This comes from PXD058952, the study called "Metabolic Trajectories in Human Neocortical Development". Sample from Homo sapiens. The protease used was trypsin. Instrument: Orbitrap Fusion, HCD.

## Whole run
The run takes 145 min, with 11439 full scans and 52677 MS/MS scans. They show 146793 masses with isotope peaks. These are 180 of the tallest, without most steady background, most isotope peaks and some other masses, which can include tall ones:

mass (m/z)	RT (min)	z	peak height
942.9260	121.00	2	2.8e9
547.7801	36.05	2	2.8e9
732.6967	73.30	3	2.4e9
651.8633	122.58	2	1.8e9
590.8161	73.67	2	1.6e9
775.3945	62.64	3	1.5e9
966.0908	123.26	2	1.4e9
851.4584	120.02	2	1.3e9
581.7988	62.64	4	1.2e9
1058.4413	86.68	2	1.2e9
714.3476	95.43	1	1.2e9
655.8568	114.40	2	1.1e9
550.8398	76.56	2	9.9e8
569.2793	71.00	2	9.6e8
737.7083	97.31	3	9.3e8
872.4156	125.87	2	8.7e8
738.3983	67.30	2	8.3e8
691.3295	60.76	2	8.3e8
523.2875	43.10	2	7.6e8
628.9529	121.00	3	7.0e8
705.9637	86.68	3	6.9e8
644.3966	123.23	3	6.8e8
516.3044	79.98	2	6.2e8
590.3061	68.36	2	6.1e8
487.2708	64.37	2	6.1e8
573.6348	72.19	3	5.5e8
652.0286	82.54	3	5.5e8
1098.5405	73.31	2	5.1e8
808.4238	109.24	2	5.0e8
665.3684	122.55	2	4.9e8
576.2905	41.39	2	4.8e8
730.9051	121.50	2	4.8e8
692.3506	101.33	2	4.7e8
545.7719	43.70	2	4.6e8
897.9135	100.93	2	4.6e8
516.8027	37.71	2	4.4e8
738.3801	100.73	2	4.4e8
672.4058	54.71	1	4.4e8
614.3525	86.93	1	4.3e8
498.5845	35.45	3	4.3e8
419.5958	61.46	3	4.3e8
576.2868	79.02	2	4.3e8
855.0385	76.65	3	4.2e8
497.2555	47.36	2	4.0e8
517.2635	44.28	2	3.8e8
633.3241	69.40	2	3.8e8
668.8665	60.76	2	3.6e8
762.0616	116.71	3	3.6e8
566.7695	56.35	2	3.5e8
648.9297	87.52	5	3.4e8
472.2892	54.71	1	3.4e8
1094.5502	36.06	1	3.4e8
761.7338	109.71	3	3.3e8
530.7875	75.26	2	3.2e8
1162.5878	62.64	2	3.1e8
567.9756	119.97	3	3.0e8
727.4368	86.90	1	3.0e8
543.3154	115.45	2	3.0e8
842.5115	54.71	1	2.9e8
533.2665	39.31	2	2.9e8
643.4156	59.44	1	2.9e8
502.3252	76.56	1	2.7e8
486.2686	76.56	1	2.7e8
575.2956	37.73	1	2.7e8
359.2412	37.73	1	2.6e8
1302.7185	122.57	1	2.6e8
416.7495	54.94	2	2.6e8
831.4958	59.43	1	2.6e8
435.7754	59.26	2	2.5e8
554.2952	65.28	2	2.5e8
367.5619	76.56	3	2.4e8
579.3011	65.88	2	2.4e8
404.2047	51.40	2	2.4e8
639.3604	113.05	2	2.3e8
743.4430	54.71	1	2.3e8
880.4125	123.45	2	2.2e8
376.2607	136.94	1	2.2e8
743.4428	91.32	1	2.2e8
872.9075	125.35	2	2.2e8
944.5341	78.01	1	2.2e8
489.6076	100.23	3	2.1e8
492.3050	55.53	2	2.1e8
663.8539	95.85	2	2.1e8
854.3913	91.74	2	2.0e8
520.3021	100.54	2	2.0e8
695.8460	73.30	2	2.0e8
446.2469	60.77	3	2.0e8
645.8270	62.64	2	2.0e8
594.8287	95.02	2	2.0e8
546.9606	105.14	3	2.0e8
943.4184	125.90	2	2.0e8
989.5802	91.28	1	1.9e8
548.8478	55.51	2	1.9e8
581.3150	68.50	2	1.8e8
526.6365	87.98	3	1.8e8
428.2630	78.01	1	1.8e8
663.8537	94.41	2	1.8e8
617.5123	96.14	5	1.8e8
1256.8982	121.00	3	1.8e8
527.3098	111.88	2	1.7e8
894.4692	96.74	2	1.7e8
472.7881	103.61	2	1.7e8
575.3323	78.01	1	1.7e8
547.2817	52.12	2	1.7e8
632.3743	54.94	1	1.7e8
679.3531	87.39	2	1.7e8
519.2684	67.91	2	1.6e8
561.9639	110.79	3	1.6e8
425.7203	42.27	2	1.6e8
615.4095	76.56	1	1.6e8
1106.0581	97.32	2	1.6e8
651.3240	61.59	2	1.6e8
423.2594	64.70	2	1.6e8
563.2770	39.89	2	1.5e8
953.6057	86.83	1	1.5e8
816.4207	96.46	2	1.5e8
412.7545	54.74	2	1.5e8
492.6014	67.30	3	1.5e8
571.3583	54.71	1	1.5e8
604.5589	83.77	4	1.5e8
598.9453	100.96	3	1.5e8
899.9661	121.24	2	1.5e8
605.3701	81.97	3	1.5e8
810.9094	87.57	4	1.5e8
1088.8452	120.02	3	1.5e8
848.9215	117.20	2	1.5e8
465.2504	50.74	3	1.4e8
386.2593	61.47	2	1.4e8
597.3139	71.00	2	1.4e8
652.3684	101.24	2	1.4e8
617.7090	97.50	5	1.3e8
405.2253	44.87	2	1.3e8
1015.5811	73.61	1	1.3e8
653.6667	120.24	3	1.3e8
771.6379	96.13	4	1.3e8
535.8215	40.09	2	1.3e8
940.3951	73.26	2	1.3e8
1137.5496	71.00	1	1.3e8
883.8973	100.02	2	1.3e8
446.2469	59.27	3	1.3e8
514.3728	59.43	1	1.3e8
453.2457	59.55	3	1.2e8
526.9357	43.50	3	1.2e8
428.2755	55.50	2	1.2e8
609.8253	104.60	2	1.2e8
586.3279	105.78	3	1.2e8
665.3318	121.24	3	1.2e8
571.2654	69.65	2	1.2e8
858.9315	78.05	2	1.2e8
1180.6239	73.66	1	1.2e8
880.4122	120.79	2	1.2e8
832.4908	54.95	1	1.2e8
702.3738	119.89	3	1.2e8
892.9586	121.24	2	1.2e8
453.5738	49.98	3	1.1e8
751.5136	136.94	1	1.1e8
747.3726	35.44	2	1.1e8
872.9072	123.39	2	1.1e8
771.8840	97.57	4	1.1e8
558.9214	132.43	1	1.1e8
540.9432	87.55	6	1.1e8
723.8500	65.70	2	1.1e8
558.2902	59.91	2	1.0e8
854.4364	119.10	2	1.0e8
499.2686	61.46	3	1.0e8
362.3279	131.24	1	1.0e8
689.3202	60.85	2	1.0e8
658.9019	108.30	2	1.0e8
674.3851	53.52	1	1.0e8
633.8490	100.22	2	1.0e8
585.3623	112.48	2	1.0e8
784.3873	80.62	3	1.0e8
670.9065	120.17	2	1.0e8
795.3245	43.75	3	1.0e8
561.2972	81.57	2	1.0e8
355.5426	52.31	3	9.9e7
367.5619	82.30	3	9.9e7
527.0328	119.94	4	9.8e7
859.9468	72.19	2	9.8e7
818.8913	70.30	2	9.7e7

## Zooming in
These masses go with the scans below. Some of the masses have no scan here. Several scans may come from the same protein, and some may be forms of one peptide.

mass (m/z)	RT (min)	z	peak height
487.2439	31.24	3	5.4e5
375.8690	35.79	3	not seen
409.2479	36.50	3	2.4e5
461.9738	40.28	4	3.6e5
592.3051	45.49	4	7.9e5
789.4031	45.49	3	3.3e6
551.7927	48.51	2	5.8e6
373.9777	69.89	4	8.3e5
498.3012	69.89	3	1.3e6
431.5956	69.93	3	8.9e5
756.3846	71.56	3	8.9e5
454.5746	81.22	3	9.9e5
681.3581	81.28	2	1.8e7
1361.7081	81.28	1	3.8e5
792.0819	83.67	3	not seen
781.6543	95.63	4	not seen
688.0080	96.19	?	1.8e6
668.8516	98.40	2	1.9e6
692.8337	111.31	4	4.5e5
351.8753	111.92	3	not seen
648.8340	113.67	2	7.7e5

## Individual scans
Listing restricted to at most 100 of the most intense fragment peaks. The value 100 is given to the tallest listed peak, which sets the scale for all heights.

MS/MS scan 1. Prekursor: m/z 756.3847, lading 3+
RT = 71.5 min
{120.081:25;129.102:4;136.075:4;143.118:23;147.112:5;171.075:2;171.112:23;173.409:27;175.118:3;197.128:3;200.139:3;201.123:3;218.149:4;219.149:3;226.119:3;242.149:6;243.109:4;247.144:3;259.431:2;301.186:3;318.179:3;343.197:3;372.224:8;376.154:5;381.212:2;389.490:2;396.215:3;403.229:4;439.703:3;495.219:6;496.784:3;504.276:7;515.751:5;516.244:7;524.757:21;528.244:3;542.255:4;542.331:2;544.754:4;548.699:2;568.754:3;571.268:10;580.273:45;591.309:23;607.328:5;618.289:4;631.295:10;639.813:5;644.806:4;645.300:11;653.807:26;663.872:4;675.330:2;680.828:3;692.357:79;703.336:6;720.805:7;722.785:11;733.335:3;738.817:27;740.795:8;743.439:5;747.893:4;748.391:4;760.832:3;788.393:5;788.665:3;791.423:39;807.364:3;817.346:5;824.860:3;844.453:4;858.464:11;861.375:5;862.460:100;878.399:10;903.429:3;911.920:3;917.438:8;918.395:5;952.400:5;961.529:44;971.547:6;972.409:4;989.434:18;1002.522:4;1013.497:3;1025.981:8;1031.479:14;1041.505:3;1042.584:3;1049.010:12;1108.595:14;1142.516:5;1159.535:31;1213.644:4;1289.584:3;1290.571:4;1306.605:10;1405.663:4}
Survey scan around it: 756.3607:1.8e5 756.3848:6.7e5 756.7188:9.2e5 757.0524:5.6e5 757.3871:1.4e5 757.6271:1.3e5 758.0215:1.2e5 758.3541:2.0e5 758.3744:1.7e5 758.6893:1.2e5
Best match: AVATGK[+14.0157]MDENQFVAVTSTNAAK - 85%
Source protein: Dihydropyrimidinase-related protein 1 (CRMP1, Q14194) (or a close relative)
Peak annotations: 120.08 [Imm-F] | 129.10 [y1-H2O] | 143.12 [a2] | 147.11 [y1] | 171.11 [b2] | 200.14 [y2-H2O] | 201.12 [y2-NH3] | 218.15 [y2] | 219.15 [internal FV-CO] | 242.15 [b3] | 243.11 [internal NQ] | 247.14 [internal FV] | 301.19 [internal TGK[+14.0157]] | 318.18 [internal FVA] | 343.20 [b4] | 372.22 [internal ATGK[+14.0157]] | 396.22 [y8++] | 403.23 [y4] | 504.28 [y5] | 516.24 [b10++] | 542.33 [b6] | 571.27 [b11-H2O++] | 580.27 [b11++] | 591.31 [y6] | 644.81 [b12-H2O++] | 653.81 [b12++] | 675.33 [y7-NH3] | 692.36 [y7] | 703.34 [b13++] | 788.39 [b8] | 791.42 [y8] | 844.45 [y9-H2O] | 862.46 [y9] | 917.44 [b9] | 961.53 [y10] | 1013.50 [y19++] | 1031.48 [b10] | 1049.01 [y20++] | 1108.60 [y11] | 1142.52 [b11-NH3] | 1159.54 [b11] | 1289.58 [b12-NH3] | 1306.61 [b12] | 1405.66 [b13]

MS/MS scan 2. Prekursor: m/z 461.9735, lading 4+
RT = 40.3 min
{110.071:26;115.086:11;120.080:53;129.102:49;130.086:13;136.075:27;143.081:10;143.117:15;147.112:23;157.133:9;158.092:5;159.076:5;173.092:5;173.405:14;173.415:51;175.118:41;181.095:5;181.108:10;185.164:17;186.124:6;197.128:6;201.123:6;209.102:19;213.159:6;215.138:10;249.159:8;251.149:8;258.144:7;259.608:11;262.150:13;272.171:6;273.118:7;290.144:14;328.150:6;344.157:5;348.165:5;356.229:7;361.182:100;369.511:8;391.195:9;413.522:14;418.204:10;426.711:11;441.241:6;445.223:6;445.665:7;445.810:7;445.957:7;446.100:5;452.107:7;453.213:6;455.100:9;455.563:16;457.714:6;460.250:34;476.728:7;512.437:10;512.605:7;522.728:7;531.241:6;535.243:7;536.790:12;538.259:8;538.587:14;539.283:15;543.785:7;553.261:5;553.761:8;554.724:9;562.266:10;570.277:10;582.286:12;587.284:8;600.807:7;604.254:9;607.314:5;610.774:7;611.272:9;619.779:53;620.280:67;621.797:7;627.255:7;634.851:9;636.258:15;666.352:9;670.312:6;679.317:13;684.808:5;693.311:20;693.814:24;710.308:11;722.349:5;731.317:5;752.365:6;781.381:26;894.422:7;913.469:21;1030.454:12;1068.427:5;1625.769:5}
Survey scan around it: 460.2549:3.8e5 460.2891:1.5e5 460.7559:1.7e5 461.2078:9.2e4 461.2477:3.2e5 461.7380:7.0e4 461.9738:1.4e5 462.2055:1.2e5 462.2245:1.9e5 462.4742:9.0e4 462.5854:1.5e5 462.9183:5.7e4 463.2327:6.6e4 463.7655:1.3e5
Best match: HAHGDQYK[+14.0157]ATDFVADR - 85%
Source protein: Isocitrate dehydrogenase [NADP], mitochondrial (IDH2, P48735)
Peak annotations: 110.07 [Imm-H] | 120.08 [Imm-F] | 136.08 [Imm-Y] | 158.09 [y1-NH3] | 173.41 [b5+++] | 175.12 [y1] | 181.10 [y3++] | 181.11 [a2] | 209.10 [b2] | 259.61 [b5++] | 273.12 [y2-NH3] | 290.14 [y2] | 328.15 [b3-H2O] | 344.16 [y3-NH3] | 361.18 [y3] | 413.52 [b11+++] | 457.71 [p-NH3++++] | 460.25 [y4] | 553.26 [b10-H2O++] | 562.27 [b10++] | 607.31 [y5] | 610.77 [b11-H2O++] | 611.27 [b11-NH3++] | 619.78 [b11++] | 620.28 [b11++ iso1] | 693.31 [b12++] | 693.81 [b12++ iso1] | 722.35 [y6] | 894.42 [y8]

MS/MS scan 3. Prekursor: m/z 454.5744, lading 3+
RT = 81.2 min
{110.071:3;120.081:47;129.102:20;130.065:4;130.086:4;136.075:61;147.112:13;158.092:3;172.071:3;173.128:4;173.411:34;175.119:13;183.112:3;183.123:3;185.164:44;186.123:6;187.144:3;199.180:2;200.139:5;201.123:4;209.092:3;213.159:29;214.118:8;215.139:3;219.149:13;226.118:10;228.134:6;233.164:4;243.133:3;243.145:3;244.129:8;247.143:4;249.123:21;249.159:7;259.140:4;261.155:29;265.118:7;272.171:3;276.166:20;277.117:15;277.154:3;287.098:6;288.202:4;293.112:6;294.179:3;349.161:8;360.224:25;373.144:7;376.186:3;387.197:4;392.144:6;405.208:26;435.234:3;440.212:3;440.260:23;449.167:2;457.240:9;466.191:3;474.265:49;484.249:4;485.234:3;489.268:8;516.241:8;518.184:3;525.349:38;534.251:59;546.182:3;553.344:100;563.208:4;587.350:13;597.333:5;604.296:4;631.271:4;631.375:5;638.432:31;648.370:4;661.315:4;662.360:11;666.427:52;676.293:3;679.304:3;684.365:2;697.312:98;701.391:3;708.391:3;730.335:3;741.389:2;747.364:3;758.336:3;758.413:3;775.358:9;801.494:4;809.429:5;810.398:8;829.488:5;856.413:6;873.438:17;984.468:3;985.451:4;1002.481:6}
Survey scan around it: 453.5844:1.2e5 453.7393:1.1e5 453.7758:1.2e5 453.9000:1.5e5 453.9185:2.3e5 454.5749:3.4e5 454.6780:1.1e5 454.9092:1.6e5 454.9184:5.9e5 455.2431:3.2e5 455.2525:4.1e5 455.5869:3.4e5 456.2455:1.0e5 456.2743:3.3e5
Best match: IVFEDGNINVNK - 99%
Source protein: Dihydropyrimidinase-related protein 1 (CRMP1, Q14194)
Peak annotations: 120.08 [Imm-F] | 129.10 [y1-H2O] | 130.09 [y1-NH3] | 147.11 [y1] | 185.16 [a2] | 213.16 [b2] | 243.15 [y2-H2O] | 244.13 [y2-NH3] | 261.16 [y2] | 287.10 [internal DGN] | 294.18 [y5++] | 360.22 [b3] | 376.19 [internal VFE] | 392.14 [internal FED] | 449.17 [internal FEDG] | 457.24 [y4-NH3] | 474.27 [y4] | 489.27 [b4] | 587.35 [y5] | 604.30 [b5] | 661.32 [b6] | 684.37 [y6-NH3] | 701.39 [y6] | 741.39 [y7-NH3] | 747.36 [a7] | 758.34 [b7-NH3] | 758.41 [y7] | 775.36 [b7] | 856.41 [y8-NH3] | 873.44 [y8] | 984.47 [b9-H2O] | 985.45 [b9-NH3] | 1002.48 [b9]

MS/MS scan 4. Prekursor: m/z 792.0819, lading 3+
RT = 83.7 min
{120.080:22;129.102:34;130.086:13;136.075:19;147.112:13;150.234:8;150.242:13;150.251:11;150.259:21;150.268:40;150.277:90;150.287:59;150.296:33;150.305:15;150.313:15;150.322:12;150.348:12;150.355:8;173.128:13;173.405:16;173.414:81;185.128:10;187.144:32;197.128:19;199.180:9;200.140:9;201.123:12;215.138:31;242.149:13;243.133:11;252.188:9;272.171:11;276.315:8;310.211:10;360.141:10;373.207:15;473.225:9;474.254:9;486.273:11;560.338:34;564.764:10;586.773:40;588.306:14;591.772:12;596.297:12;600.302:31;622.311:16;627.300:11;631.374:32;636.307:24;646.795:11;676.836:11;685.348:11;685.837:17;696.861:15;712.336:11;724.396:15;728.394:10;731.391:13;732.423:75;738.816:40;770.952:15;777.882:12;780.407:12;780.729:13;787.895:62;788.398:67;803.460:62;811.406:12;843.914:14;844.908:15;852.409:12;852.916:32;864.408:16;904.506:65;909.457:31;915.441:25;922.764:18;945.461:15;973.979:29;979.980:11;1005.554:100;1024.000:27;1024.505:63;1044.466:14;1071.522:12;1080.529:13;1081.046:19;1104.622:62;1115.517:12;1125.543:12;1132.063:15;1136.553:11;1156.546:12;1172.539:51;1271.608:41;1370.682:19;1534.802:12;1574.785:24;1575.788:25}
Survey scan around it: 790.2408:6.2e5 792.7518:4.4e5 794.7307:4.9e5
Best match: ITLTEIEPSVETTTQEKTPEK - 90%
Source protein: Reticulon-1 (RTN1, Q16799)
Peak annotations: 129.10 [y1-H2O] | 130.09 [y1-NH3] | 147.11 [y1] | 187.14 [a2] | 197.13 [b2-H2O] | 215.14 [b2] | 310.21 [b3-H2O] | 373.21 [y3] | 474.25 [y4] | 731.39 [y6] | 787.90 [y14++] | 788.40 [y14++ iso1] | 852.41 [y15++] | 1024.00 [y18++] | 1024.51 [y18++ iso1] | 1574.79 [y14] | 1575.79 [y14 iso1]

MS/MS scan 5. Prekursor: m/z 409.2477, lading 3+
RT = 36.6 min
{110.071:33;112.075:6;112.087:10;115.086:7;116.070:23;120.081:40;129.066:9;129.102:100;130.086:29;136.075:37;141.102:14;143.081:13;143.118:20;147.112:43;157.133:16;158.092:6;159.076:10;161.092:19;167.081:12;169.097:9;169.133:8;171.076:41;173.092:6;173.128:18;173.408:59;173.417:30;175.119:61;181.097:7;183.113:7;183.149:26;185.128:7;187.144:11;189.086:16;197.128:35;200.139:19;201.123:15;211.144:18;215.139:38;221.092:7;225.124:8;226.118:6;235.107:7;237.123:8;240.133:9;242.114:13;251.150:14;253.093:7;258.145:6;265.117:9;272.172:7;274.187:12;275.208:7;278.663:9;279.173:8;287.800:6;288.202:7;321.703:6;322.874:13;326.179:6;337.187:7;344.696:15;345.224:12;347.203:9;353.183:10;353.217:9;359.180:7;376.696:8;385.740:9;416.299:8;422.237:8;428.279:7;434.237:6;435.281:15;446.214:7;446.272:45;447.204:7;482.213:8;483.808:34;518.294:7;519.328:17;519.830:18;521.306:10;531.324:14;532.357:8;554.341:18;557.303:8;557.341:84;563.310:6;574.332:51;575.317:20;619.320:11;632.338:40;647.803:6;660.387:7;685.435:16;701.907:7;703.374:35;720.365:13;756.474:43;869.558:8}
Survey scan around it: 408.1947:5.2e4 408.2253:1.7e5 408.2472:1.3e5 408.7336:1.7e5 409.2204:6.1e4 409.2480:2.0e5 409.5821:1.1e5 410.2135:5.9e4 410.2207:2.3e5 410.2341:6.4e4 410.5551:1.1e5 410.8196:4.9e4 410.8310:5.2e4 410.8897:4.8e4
Best match: STAPIAKPLATR - 99%
Source protein: Polycomb protein SUZ12 (SUZ12, Q15022)
Peak annotations: 112.09 [Imm-R-NH3] | 158.09 [y1-NH3] | 161.09 [a2] | 171.08 [b2-H2O] | 175.12 [y1] | 189.09 [b2] | 242.11 [b3-H2O] | 279.17 [y5++] | 322.87 [y9+++] | 347.20 [y3] | 353.22 [internal APIA] | 435.28 [y8++] | 483.81 [y9++] | 519.33 [y10++] | 519.83 [y10++ iso1] | 557.34 [y5] | 685.44 [y6] | 756.47 [y7] | 869.56 [y8]

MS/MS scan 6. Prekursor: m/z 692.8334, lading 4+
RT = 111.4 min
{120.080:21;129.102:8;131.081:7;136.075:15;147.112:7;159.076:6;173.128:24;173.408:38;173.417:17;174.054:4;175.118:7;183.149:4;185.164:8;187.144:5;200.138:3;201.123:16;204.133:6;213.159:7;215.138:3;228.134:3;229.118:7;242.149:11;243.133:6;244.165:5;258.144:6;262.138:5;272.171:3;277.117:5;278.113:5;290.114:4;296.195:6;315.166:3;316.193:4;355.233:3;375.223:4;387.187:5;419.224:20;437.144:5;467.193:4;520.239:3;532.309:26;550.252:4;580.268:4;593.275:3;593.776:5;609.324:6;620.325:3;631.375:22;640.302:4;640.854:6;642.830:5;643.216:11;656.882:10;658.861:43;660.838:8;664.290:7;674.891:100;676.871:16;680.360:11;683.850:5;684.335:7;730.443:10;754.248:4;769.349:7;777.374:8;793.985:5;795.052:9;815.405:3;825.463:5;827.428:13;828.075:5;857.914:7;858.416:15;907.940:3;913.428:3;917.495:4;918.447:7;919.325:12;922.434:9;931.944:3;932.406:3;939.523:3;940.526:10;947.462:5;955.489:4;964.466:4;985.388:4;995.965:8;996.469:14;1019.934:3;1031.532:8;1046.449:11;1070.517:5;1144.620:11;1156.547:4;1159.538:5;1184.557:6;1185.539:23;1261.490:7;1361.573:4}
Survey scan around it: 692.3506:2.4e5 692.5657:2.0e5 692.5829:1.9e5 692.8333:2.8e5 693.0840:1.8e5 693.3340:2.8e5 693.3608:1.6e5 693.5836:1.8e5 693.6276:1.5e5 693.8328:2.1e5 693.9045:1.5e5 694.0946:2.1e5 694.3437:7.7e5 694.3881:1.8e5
Best match: SAVEYNIFEGM[+15.9949]EC[+57.0215]HGSPLVVISQGK at M+1 - 98%
Source protein: Dihydropyrimidinase-related protein 1 (CRMP1, Q14194)
Peak annotations: 120.08 [Imm-F] | 129.10 [y1-H2O] | 131.08 [a2] | 136.08 [Imm-Y] | 147.11 [y1] | 159.08 [b2] | 204.13 [y2] | 258.14 [b3] | 315.17 [y3-NH3] | 316.19 [y6++] | 387.19 [b4] | 419.22 [y4] | 520.24 [internal EYNI] | 532.31 [y5] | 550.25 [b5] | 631.38 [y6] | 664.29 [b6] | 730.44 [y7] | 777.37 [b7] | 857.91 [y16++] | 858.42 [y16++ iso1] | 913.43 [y17-H2O++] | 922.43 [y17++] | 995.97 [y18++] | 996.47 [y18++ iso1]

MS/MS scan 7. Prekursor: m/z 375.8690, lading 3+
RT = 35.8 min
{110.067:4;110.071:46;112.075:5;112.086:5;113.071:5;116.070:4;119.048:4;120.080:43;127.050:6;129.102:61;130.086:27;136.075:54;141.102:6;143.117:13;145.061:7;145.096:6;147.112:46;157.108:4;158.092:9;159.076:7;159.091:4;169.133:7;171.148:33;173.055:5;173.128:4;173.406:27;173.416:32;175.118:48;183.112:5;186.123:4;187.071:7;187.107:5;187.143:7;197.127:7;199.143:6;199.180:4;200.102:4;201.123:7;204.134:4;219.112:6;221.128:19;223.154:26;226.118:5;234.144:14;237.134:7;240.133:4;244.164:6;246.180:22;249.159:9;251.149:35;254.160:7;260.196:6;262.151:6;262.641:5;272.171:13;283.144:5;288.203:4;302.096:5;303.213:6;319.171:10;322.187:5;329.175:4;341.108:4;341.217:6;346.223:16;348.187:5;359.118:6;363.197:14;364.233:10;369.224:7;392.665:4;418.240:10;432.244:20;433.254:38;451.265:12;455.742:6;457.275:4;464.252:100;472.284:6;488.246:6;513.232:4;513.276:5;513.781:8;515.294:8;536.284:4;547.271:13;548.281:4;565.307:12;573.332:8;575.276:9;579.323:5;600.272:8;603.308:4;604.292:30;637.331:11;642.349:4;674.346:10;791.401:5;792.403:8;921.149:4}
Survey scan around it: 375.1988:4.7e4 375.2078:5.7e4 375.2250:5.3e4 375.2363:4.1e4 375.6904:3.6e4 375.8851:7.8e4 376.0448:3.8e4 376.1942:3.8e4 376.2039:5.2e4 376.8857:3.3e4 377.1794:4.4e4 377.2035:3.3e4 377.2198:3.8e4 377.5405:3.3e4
Best match: HLLSAGDGEVK - 99%
Source protein: THO complex subunit 6 (THOC6, Q86W42)
Peak annotations: 110.07 [Imm-H] | 129.10 [y1-H2O] | 130.09 [y1-NH3] | 147.11 [y1] | 223.15 [a2] | 246.18 [y2] | 251.15 [b2] | 302.10 [internal DGE] | 346.22 [b3-H2O] | 359.12 [internal GDGE] | 364.23 [b3] | 432.24 [y4] | 433.25 [b4-H2O] | 451.27 [b4] | 547.27 [y5] | 579.32 [b6] | 604.29 [y6]

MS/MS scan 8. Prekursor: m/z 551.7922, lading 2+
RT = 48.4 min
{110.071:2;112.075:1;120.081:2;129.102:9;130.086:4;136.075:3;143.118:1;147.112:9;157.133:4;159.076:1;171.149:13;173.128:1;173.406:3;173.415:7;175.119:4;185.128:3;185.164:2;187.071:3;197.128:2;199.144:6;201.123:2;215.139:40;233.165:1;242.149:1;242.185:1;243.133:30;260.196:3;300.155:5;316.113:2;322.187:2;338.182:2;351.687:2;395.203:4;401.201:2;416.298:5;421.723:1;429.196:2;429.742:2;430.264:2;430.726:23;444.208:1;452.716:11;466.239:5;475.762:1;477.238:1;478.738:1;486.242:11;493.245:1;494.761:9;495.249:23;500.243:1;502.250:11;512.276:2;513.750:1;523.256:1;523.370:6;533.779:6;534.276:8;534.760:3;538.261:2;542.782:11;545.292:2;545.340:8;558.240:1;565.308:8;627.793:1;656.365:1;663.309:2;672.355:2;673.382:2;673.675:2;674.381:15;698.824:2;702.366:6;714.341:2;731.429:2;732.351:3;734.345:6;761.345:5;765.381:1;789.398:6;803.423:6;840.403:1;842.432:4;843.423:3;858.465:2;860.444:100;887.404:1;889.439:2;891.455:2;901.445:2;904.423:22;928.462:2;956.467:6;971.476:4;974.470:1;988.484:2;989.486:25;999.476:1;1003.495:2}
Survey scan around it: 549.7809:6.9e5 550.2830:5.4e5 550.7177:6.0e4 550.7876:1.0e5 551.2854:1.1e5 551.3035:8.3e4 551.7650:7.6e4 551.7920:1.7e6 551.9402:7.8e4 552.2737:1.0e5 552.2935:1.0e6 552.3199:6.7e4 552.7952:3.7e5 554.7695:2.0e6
Best match: LEADIREEK - 95%
Source protein: E3 ubiquitin-protein ligase TRIM34 (TRIM34, Q9BYJ4) (or a close relative)
Peak annotations: 129.10 [y1-H2O] | 130.09 [y1-NH3] | 147.11 [y1] | 159.08 [internal AD-CO] | 187.07 [internal AD] | 215.14 [a2] | 243.13 [b2] | 300.16 [internal ADI] | 316.11 [internal EAD] | 395.20 [y6++] | 401.20 [a4] | 421.72 [y7-H2O++] | 429.20 [b4] | 430.73 [y7++] | 478.74 [b8++] | 486.24 [y8-H2O++] | 495.25 [y8++] | 542.78 [p-H2O++] | 656.37 [y5-H2O] | 674.38 [y5] | 842.43 [y7-H2O] | 843.42 [y7-NH3] | 860.44 [y7] | 956.47 [b8] | 971.48 [y8-H2O] | 989.49 [y8]

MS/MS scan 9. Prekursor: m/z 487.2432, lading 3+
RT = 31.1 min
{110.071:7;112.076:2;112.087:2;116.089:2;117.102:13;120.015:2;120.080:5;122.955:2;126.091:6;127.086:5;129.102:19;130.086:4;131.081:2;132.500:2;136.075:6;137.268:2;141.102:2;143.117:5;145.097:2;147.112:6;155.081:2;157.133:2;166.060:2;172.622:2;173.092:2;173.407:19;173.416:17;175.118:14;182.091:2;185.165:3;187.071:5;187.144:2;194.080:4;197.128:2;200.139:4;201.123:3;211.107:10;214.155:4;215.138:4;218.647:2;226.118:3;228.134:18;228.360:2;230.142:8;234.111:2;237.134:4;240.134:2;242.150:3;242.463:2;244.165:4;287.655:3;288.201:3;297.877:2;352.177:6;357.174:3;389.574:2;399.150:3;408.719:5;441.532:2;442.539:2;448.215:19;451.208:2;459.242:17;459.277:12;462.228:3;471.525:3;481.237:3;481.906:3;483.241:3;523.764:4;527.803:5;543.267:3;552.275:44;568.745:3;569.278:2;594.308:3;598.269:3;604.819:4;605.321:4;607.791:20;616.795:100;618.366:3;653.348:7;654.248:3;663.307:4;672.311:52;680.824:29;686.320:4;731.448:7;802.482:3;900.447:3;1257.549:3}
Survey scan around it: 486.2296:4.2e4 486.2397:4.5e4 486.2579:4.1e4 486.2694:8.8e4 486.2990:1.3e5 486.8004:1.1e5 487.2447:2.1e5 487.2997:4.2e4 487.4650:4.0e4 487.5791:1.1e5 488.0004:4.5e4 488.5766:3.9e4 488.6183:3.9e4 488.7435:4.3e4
Best match: VQEGETIEDGARR - 99%
Source protein: Oxidized purine nucleoside triphosphate hydrolase (NUDT1, P36639)
Peak annotations: 112.09 [Imm-R-NH3] | 175.12 [y1] | 187.07 [internal EG] | 187.14 [internal TI-CO] | 197.13 [internal TI-H2O] | 200.14 [a2] | 211.11 [b2-NH3] | 215.14 [internal TI] | 228.13 [b2] | 230.14 [y4++] | 287.66 [y5++] | 352.18 [y6++] | 357.17 [b3] | 408.72 [y7++] | 459.24 [y8++] | 459.28 [y4] | 481.24 [p-H2O+++] | 523.76 [y9++] | 543.27 [y10-H2O++] | 552.28 [y10++] | 607.79 [y11-H2O++] | 616.80 [y11++] | 672.31 [y12-NH3++] | 680.82 [y12++] | 686.32 [y6-NH3] | 900.45 [y8-NH3]

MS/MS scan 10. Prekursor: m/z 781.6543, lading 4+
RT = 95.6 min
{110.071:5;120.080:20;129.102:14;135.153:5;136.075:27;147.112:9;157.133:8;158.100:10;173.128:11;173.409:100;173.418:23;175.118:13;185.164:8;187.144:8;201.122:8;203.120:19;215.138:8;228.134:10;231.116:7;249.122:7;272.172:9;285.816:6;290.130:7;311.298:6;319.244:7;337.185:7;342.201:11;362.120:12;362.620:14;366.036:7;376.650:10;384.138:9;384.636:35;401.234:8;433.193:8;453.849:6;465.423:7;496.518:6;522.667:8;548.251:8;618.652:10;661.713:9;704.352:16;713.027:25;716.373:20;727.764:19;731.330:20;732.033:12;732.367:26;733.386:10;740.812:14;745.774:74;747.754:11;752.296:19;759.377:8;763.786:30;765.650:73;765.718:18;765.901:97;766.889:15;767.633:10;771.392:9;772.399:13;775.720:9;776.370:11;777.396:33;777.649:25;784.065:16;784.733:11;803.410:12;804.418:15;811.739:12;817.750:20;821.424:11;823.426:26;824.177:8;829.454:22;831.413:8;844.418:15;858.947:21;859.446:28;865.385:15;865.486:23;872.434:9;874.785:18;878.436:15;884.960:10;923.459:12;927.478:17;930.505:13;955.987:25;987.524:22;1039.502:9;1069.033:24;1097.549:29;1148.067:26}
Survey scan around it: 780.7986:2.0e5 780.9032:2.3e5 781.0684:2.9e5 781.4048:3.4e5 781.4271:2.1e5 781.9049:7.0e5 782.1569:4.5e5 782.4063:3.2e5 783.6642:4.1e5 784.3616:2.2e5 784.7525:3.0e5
Best match: RILEM[+15.9949]GITGPEGHALSRPEELEAEAVFR - 90%
Source protein: Dihydropyrimidinase-related protein 1 (CRMP1, Q14194)
Peak annotations: 110.07 [Imm-H] | 120.08 [Imm-F] | 175.12 [y1] | 618.65 [y16+++] | 704.35 [b13++] | 713.03 [y19+++] | 716.37 [b6] | 732.03 [y20+++] | 732.37 [y20+++ iso1] | 765.65 [p-CH4SO++++] | 765.72 [y21+++] | 765.90 [p-CH4SO++++ iso1] | 766.89 [y13++] | 777.40 [p-NH3++++] | 777.65 [p-NH3++++ iso1] | 803.41 [y22+++] | 823.43 [y14++] | 829.45 [b7] | 831.41 [b16-NH3++] | 858.95 [y15++] | 859.45 [y15++ iso1] | 927.48 [y16++] | 930.51 [b8] | 955.99 [y17++] | 987.52 [b9] | 1069.03 [y19++] | 1097.55 [y20++] | 1148.07 [y21++]

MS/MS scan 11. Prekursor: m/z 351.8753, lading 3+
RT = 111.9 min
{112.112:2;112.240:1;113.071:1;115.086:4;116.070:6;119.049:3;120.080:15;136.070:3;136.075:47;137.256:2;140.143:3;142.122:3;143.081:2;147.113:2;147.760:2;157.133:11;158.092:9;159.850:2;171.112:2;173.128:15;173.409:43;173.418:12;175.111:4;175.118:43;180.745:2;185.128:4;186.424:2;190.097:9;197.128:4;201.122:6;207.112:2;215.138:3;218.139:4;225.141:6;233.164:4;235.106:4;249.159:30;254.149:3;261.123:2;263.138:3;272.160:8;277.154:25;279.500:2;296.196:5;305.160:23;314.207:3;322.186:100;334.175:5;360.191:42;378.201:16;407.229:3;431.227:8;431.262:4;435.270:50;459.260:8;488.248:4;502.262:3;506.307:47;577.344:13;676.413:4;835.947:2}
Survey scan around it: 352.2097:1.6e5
Best match: YLTVAAIFR - 99%
Source protein: Tubulin beta-2A chain (TUBB2A, Q13885) (or a close relative)
Peak annotations: 115.09 [internal AA-CO] | 120.08 [Imm-F] | 136.08 [Imm-Y] | 143.08 [internal AA] | 157.13 [internal AI-CO] | 158.09 [y1-NH3] | 171.11 [internal VA] | 173.13 [internal TV-CO] | 175.12 [y1] | 185.13 [internal AI] | 197.13 [internal LT-H2O] | 201.12 [internal TV] | 215.14 [internal LT] | 218.14 [y3++] | 249.16 [a2] | 254.15 [internal TVA-H2O] | 272.16 [internal TVA] | 277.15 [b2] | 296.20 [internal LTV-H2O] | 305.16 [y2-NH3] | 314.21 [internal LTV] | 322.19 [y2] | 360.19 [b3-H2O] | 378.20 [b3] | 435.27 [y3] | 459.26 [b4-H2O] | 506.31 [y4] | 577.34 [y5] | 676.41 [y6]

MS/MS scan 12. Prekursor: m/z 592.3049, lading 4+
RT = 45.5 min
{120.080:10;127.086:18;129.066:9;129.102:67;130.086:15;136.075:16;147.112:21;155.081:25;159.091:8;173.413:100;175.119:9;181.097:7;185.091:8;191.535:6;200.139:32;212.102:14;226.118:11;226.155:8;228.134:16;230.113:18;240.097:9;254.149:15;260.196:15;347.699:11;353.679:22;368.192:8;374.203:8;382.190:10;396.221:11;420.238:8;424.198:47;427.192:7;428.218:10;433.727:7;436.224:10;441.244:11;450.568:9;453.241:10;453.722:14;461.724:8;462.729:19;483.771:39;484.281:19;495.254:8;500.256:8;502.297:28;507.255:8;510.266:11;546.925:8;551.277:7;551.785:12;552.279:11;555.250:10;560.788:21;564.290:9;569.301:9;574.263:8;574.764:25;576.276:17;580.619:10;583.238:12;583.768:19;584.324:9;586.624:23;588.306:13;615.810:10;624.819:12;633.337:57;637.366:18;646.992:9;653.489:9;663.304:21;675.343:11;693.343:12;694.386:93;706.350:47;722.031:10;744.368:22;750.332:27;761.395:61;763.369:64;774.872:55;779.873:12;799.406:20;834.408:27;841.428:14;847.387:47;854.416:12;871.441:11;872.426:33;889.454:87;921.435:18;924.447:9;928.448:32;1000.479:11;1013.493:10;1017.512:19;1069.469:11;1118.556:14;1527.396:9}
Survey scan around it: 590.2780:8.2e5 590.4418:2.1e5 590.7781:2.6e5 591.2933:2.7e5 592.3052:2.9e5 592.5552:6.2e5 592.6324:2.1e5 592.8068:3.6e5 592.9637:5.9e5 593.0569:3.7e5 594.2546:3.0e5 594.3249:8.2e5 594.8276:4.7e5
Best match: GPVKPTGGPGGGGTQTQQQMNQLK - 99%
Source protein: Probable ATP-dependent RNA helicase DDX6 (DDX6, P26196)
Peak annotations: 127.09 [a2] | 129.10 [y1-H2O] | 130.09 [y1-NH3] | 147.11 [y1] | 155.08 [b2] | 212.10 [internal GGP] | 226.16 [a3] | 254.15 [b3] | 260.20 [y2] | 347.70 [b8++] | 396.22 [b9++] | 427.19 [internal PGGGGT] | 453.24 [b11++] | 502.30 [y4] | 510.27 [b13++] | 551.79 [b14-H2O++] | 552.28 [b14-NH3++] | 560.79 [b14++] | 615.81 [b15-H2O++] | 624.82 [b15++] | 633.34 [y5] | 637.37 [b7] | 675.34 [b16++] | 694.39 [b8] | 744.37 [y6-NH3] | 761.40 [y6] | 872.43 [y7-NH3] | 889.45 [y7] | 1000.48 [y8-NH3] | 1017.51 [y8] | 1118.56 [y9]

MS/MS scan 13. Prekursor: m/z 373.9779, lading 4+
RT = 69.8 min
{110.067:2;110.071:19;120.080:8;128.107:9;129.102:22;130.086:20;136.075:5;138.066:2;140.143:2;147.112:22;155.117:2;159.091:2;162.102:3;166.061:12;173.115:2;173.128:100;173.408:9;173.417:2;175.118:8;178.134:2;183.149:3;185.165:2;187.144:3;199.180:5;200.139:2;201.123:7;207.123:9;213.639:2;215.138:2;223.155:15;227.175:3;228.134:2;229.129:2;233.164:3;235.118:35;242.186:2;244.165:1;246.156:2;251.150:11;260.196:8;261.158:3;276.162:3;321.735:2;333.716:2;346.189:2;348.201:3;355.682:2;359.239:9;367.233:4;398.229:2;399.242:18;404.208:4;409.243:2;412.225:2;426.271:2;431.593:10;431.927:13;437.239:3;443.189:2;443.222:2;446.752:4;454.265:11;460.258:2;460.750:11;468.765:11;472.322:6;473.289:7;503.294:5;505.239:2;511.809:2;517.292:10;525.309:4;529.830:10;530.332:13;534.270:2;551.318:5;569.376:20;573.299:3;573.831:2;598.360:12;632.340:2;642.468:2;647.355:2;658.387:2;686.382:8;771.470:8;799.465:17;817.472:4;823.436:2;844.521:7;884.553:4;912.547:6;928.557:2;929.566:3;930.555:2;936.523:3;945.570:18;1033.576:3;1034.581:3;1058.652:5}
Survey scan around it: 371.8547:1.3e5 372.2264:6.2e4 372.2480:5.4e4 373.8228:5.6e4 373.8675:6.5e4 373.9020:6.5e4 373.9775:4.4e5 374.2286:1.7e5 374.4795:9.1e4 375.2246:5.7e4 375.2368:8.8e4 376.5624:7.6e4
Best match: SIPHITSDRLLIK - 99%
Source protein: Dihydropyrimidinase-related protein 1 (CRMP1, Q14194)
Peak annotations: 110.07 [Imm-H] | 129.10 [y1-H2O] | 130.09 [y1-NH3] | 147.11 [y1] | 173.13 [a2] | 187.14 [y3++] | 201.12 [b2] | 242.19 [y2-H2O] | 260.20 [y2] | 321.74 [y5++] | 348.20 [internal IPH] | 399.24 [y10+++] | 431.59 [y11+++] | 431.93 [y11+++ iso1] | 473.29 [y8++] | 529.83 [y9++] | 530.33 [y9++ iso1] | 598.36 [y10++] | 642.47 [y5] | 844.52 [y7] | 945.57 [y8] | 1058.65 [y9]

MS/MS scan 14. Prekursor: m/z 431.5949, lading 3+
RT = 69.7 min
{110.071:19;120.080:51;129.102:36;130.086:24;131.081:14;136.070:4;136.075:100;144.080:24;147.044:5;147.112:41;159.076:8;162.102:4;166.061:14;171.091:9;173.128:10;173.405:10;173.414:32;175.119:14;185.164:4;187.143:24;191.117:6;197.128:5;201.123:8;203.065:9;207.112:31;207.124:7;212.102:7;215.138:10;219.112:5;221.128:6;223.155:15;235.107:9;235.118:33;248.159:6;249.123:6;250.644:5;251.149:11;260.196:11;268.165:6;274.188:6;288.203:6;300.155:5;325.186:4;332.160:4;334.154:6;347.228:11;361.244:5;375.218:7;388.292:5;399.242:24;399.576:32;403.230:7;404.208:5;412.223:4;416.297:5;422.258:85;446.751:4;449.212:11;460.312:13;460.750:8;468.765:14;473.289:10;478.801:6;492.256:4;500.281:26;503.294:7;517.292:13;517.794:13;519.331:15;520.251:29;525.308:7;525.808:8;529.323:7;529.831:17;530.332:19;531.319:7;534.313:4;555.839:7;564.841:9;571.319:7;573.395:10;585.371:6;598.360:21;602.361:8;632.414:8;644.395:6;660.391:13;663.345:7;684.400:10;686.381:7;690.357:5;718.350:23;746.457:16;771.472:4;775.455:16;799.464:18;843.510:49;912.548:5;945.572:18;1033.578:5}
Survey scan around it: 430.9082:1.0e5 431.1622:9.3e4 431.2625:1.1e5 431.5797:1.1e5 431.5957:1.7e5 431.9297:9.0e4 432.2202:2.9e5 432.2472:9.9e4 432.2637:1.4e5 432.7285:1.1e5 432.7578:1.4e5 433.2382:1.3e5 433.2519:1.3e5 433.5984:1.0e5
Relative to scan 13, this peptide measures about 200.12 Da lighter. Recurring here: that scan's y1, y2, y3++, y8, y8++, y9++, y10++ and y10+++.
Best match: PHITSDRLLIK - 99%
Source protein: Dihydropyrimidinase-related protein 1 (CRMP1, Q14194)
Peak annotations: 110.07 [Imm-H] | 129.10 [y1-H2O] | 130.09 [y1-NH3] | 147.11 [y1] | 187.14 [y3++] | 207.12 [a2] | 235.12 [b2] | 260.20 [y2] | 399.24 [y10+++] | 399.58 [y10+++ iso1] | 404.21 [b7++] | 460.75 [b8++] | 473.29 [y8++] | 517.29 [b9++] | 517.79 [b9++ iso1] | 529.83 [y9++] | 530.33 [y9++ iso1] | 598.36 [y10++] | 945.57 [y8] | 1033.58 [b9]

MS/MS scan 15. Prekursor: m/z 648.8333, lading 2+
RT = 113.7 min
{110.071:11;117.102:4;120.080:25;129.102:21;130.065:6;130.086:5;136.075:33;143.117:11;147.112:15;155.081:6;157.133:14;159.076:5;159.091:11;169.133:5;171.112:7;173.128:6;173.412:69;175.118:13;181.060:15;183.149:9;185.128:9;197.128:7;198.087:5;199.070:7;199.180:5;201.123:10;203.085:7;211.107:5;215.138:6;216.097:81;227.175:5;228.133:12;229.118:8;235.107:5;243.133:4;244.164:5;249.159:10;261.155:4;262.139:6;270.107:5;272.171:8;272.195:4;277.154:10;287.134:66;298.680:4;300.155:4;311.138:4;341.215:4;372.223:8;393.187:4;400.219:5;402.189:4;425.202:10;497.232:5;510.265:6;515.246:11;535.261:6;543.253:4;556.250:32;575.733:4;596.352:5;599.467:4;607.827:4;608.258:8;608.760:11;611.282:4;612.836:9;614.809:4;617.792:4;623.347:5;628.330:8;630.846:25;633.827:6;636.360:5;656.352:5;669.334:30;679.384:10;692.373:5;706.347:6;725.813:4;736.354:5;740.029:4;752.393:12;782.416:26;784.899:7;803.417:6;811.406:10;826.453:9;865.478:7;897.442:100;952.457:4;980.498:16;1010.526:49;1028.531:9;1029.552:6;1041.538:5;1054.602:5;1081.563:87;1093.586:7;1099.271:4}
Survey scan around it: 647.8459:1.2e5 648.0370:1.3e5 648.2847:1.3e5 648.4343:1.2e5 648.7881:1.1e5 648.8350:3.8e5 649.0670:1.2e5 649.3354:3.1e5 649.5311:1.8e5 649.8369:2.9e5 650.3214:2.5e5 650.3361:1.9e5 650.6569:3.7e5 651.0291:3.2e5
Best match: SQAIDLLYW[+31.9898]R - 90%
Source protein: a variant or close relative of Reticulon-1 (RTN1, Q16799)
Peak annotations: 136.08 [Imm-Y] | 157.13 [internal AI-CO] | 159.09 [Imm-W] | 175.12 [y1] | 185.13 [internal AI] | 198.09 [b2-H2O] | 199.07 [b2-NH3] | 199.18 [internal LL-CO] | 201.12 [internal ID-CO] | 216.10 [b2] | 227.18 [internal LL] | 229.12 [internal ID] | 249.16 [internal LY-CO] | 270.11 [b3-NH3] | 277.15 [internal LY] | 287.13 [b3] | 300.16 [internal AID] | 372.22 [a4] | 393.19 [y2] | 400.22 [b4] | 497.23 [b5-H2O] | 515.25 [b5] | 556.25 [y3] | 628.33 [b6] | 669.33 [y4] | 782.42 [y5] | 897.44 [y6] | 1010.53 [y7] | 1081.56 [y8]

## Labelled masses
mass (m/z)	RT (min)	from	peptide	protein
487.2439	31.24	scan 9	VQEGETIEDGARR	NUDT1
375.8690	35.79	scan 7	HLLSAGDGEVK	THOC6
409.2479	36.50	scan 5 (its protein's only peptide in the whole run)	STAPIAKPLATR	SUZ12 (rests on one peptide)
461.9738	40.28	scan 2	HAHGDQYK[+14.0157]ATDFVADR	IDH2
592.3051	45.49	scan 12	GPVKPTGGPGGGGTQTQQQMNQLK	DDX6
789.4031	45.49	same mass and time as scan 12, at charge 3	GPVKPTGGPGGGGTQTQQQMNQLK	DDX6
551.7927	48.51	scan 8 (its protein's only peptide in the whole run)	LEADIREEK	TRIM34 (or a close relative) (rests on one peptide)
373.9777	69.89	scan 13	SIPHITSDRLLIK	CRMP1
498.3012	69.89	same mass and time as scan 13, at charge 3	SIPHITSDRLLIK	CRMP1
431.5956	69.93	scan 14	PHITSDRLLIK	CRMP1
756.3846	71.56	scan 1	AVATGK[+14.0157]MDENQFVAVTSTNAAK	CRMP1 (or a close relative)
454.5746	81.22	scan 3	IVFEDGNINVNK	CRMP1
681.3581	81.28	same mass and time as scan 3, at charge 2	IVFEDGNINVNK	CRMP1
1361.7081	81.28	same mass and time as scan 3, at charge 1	IVFEDGNINVNK	CRMP1
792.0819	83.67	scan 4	ITLTEIEPSVETTTQEKTPEK	RTN1
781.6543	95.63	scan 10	RILEM[+15.9949]GITGPEGHALSRPEELEAEAVFR	CRMP1
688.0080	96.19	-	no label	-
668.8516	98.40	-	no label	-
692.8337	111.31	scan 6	SAVEYNIFEGM[+15.9949]EC[+57.0215]HGSPLVVISQGK at M+1	CRMP1
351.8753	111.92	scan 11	YLTVAAIFR	TUBB2A (or a close relative)
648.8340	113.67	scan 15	SQAIDLLYW[+31.9898]R	a variant or close relative of RTN1

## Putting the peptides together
- Scans 1, 3, 6, 10, 13 and 14: 6 peptides of Dihydropyrimidinase-related protein 1 (CRMP1, Q14194). These scans cover residues 8-20, 211-238, 369-390 and 427-463 of its 572 residues. 1 of the peptides could also come from a close relative.
- Scans 4 and 15: 2 peptides of Reticulon-1 (RTN1, Q16799) or of its close relatives.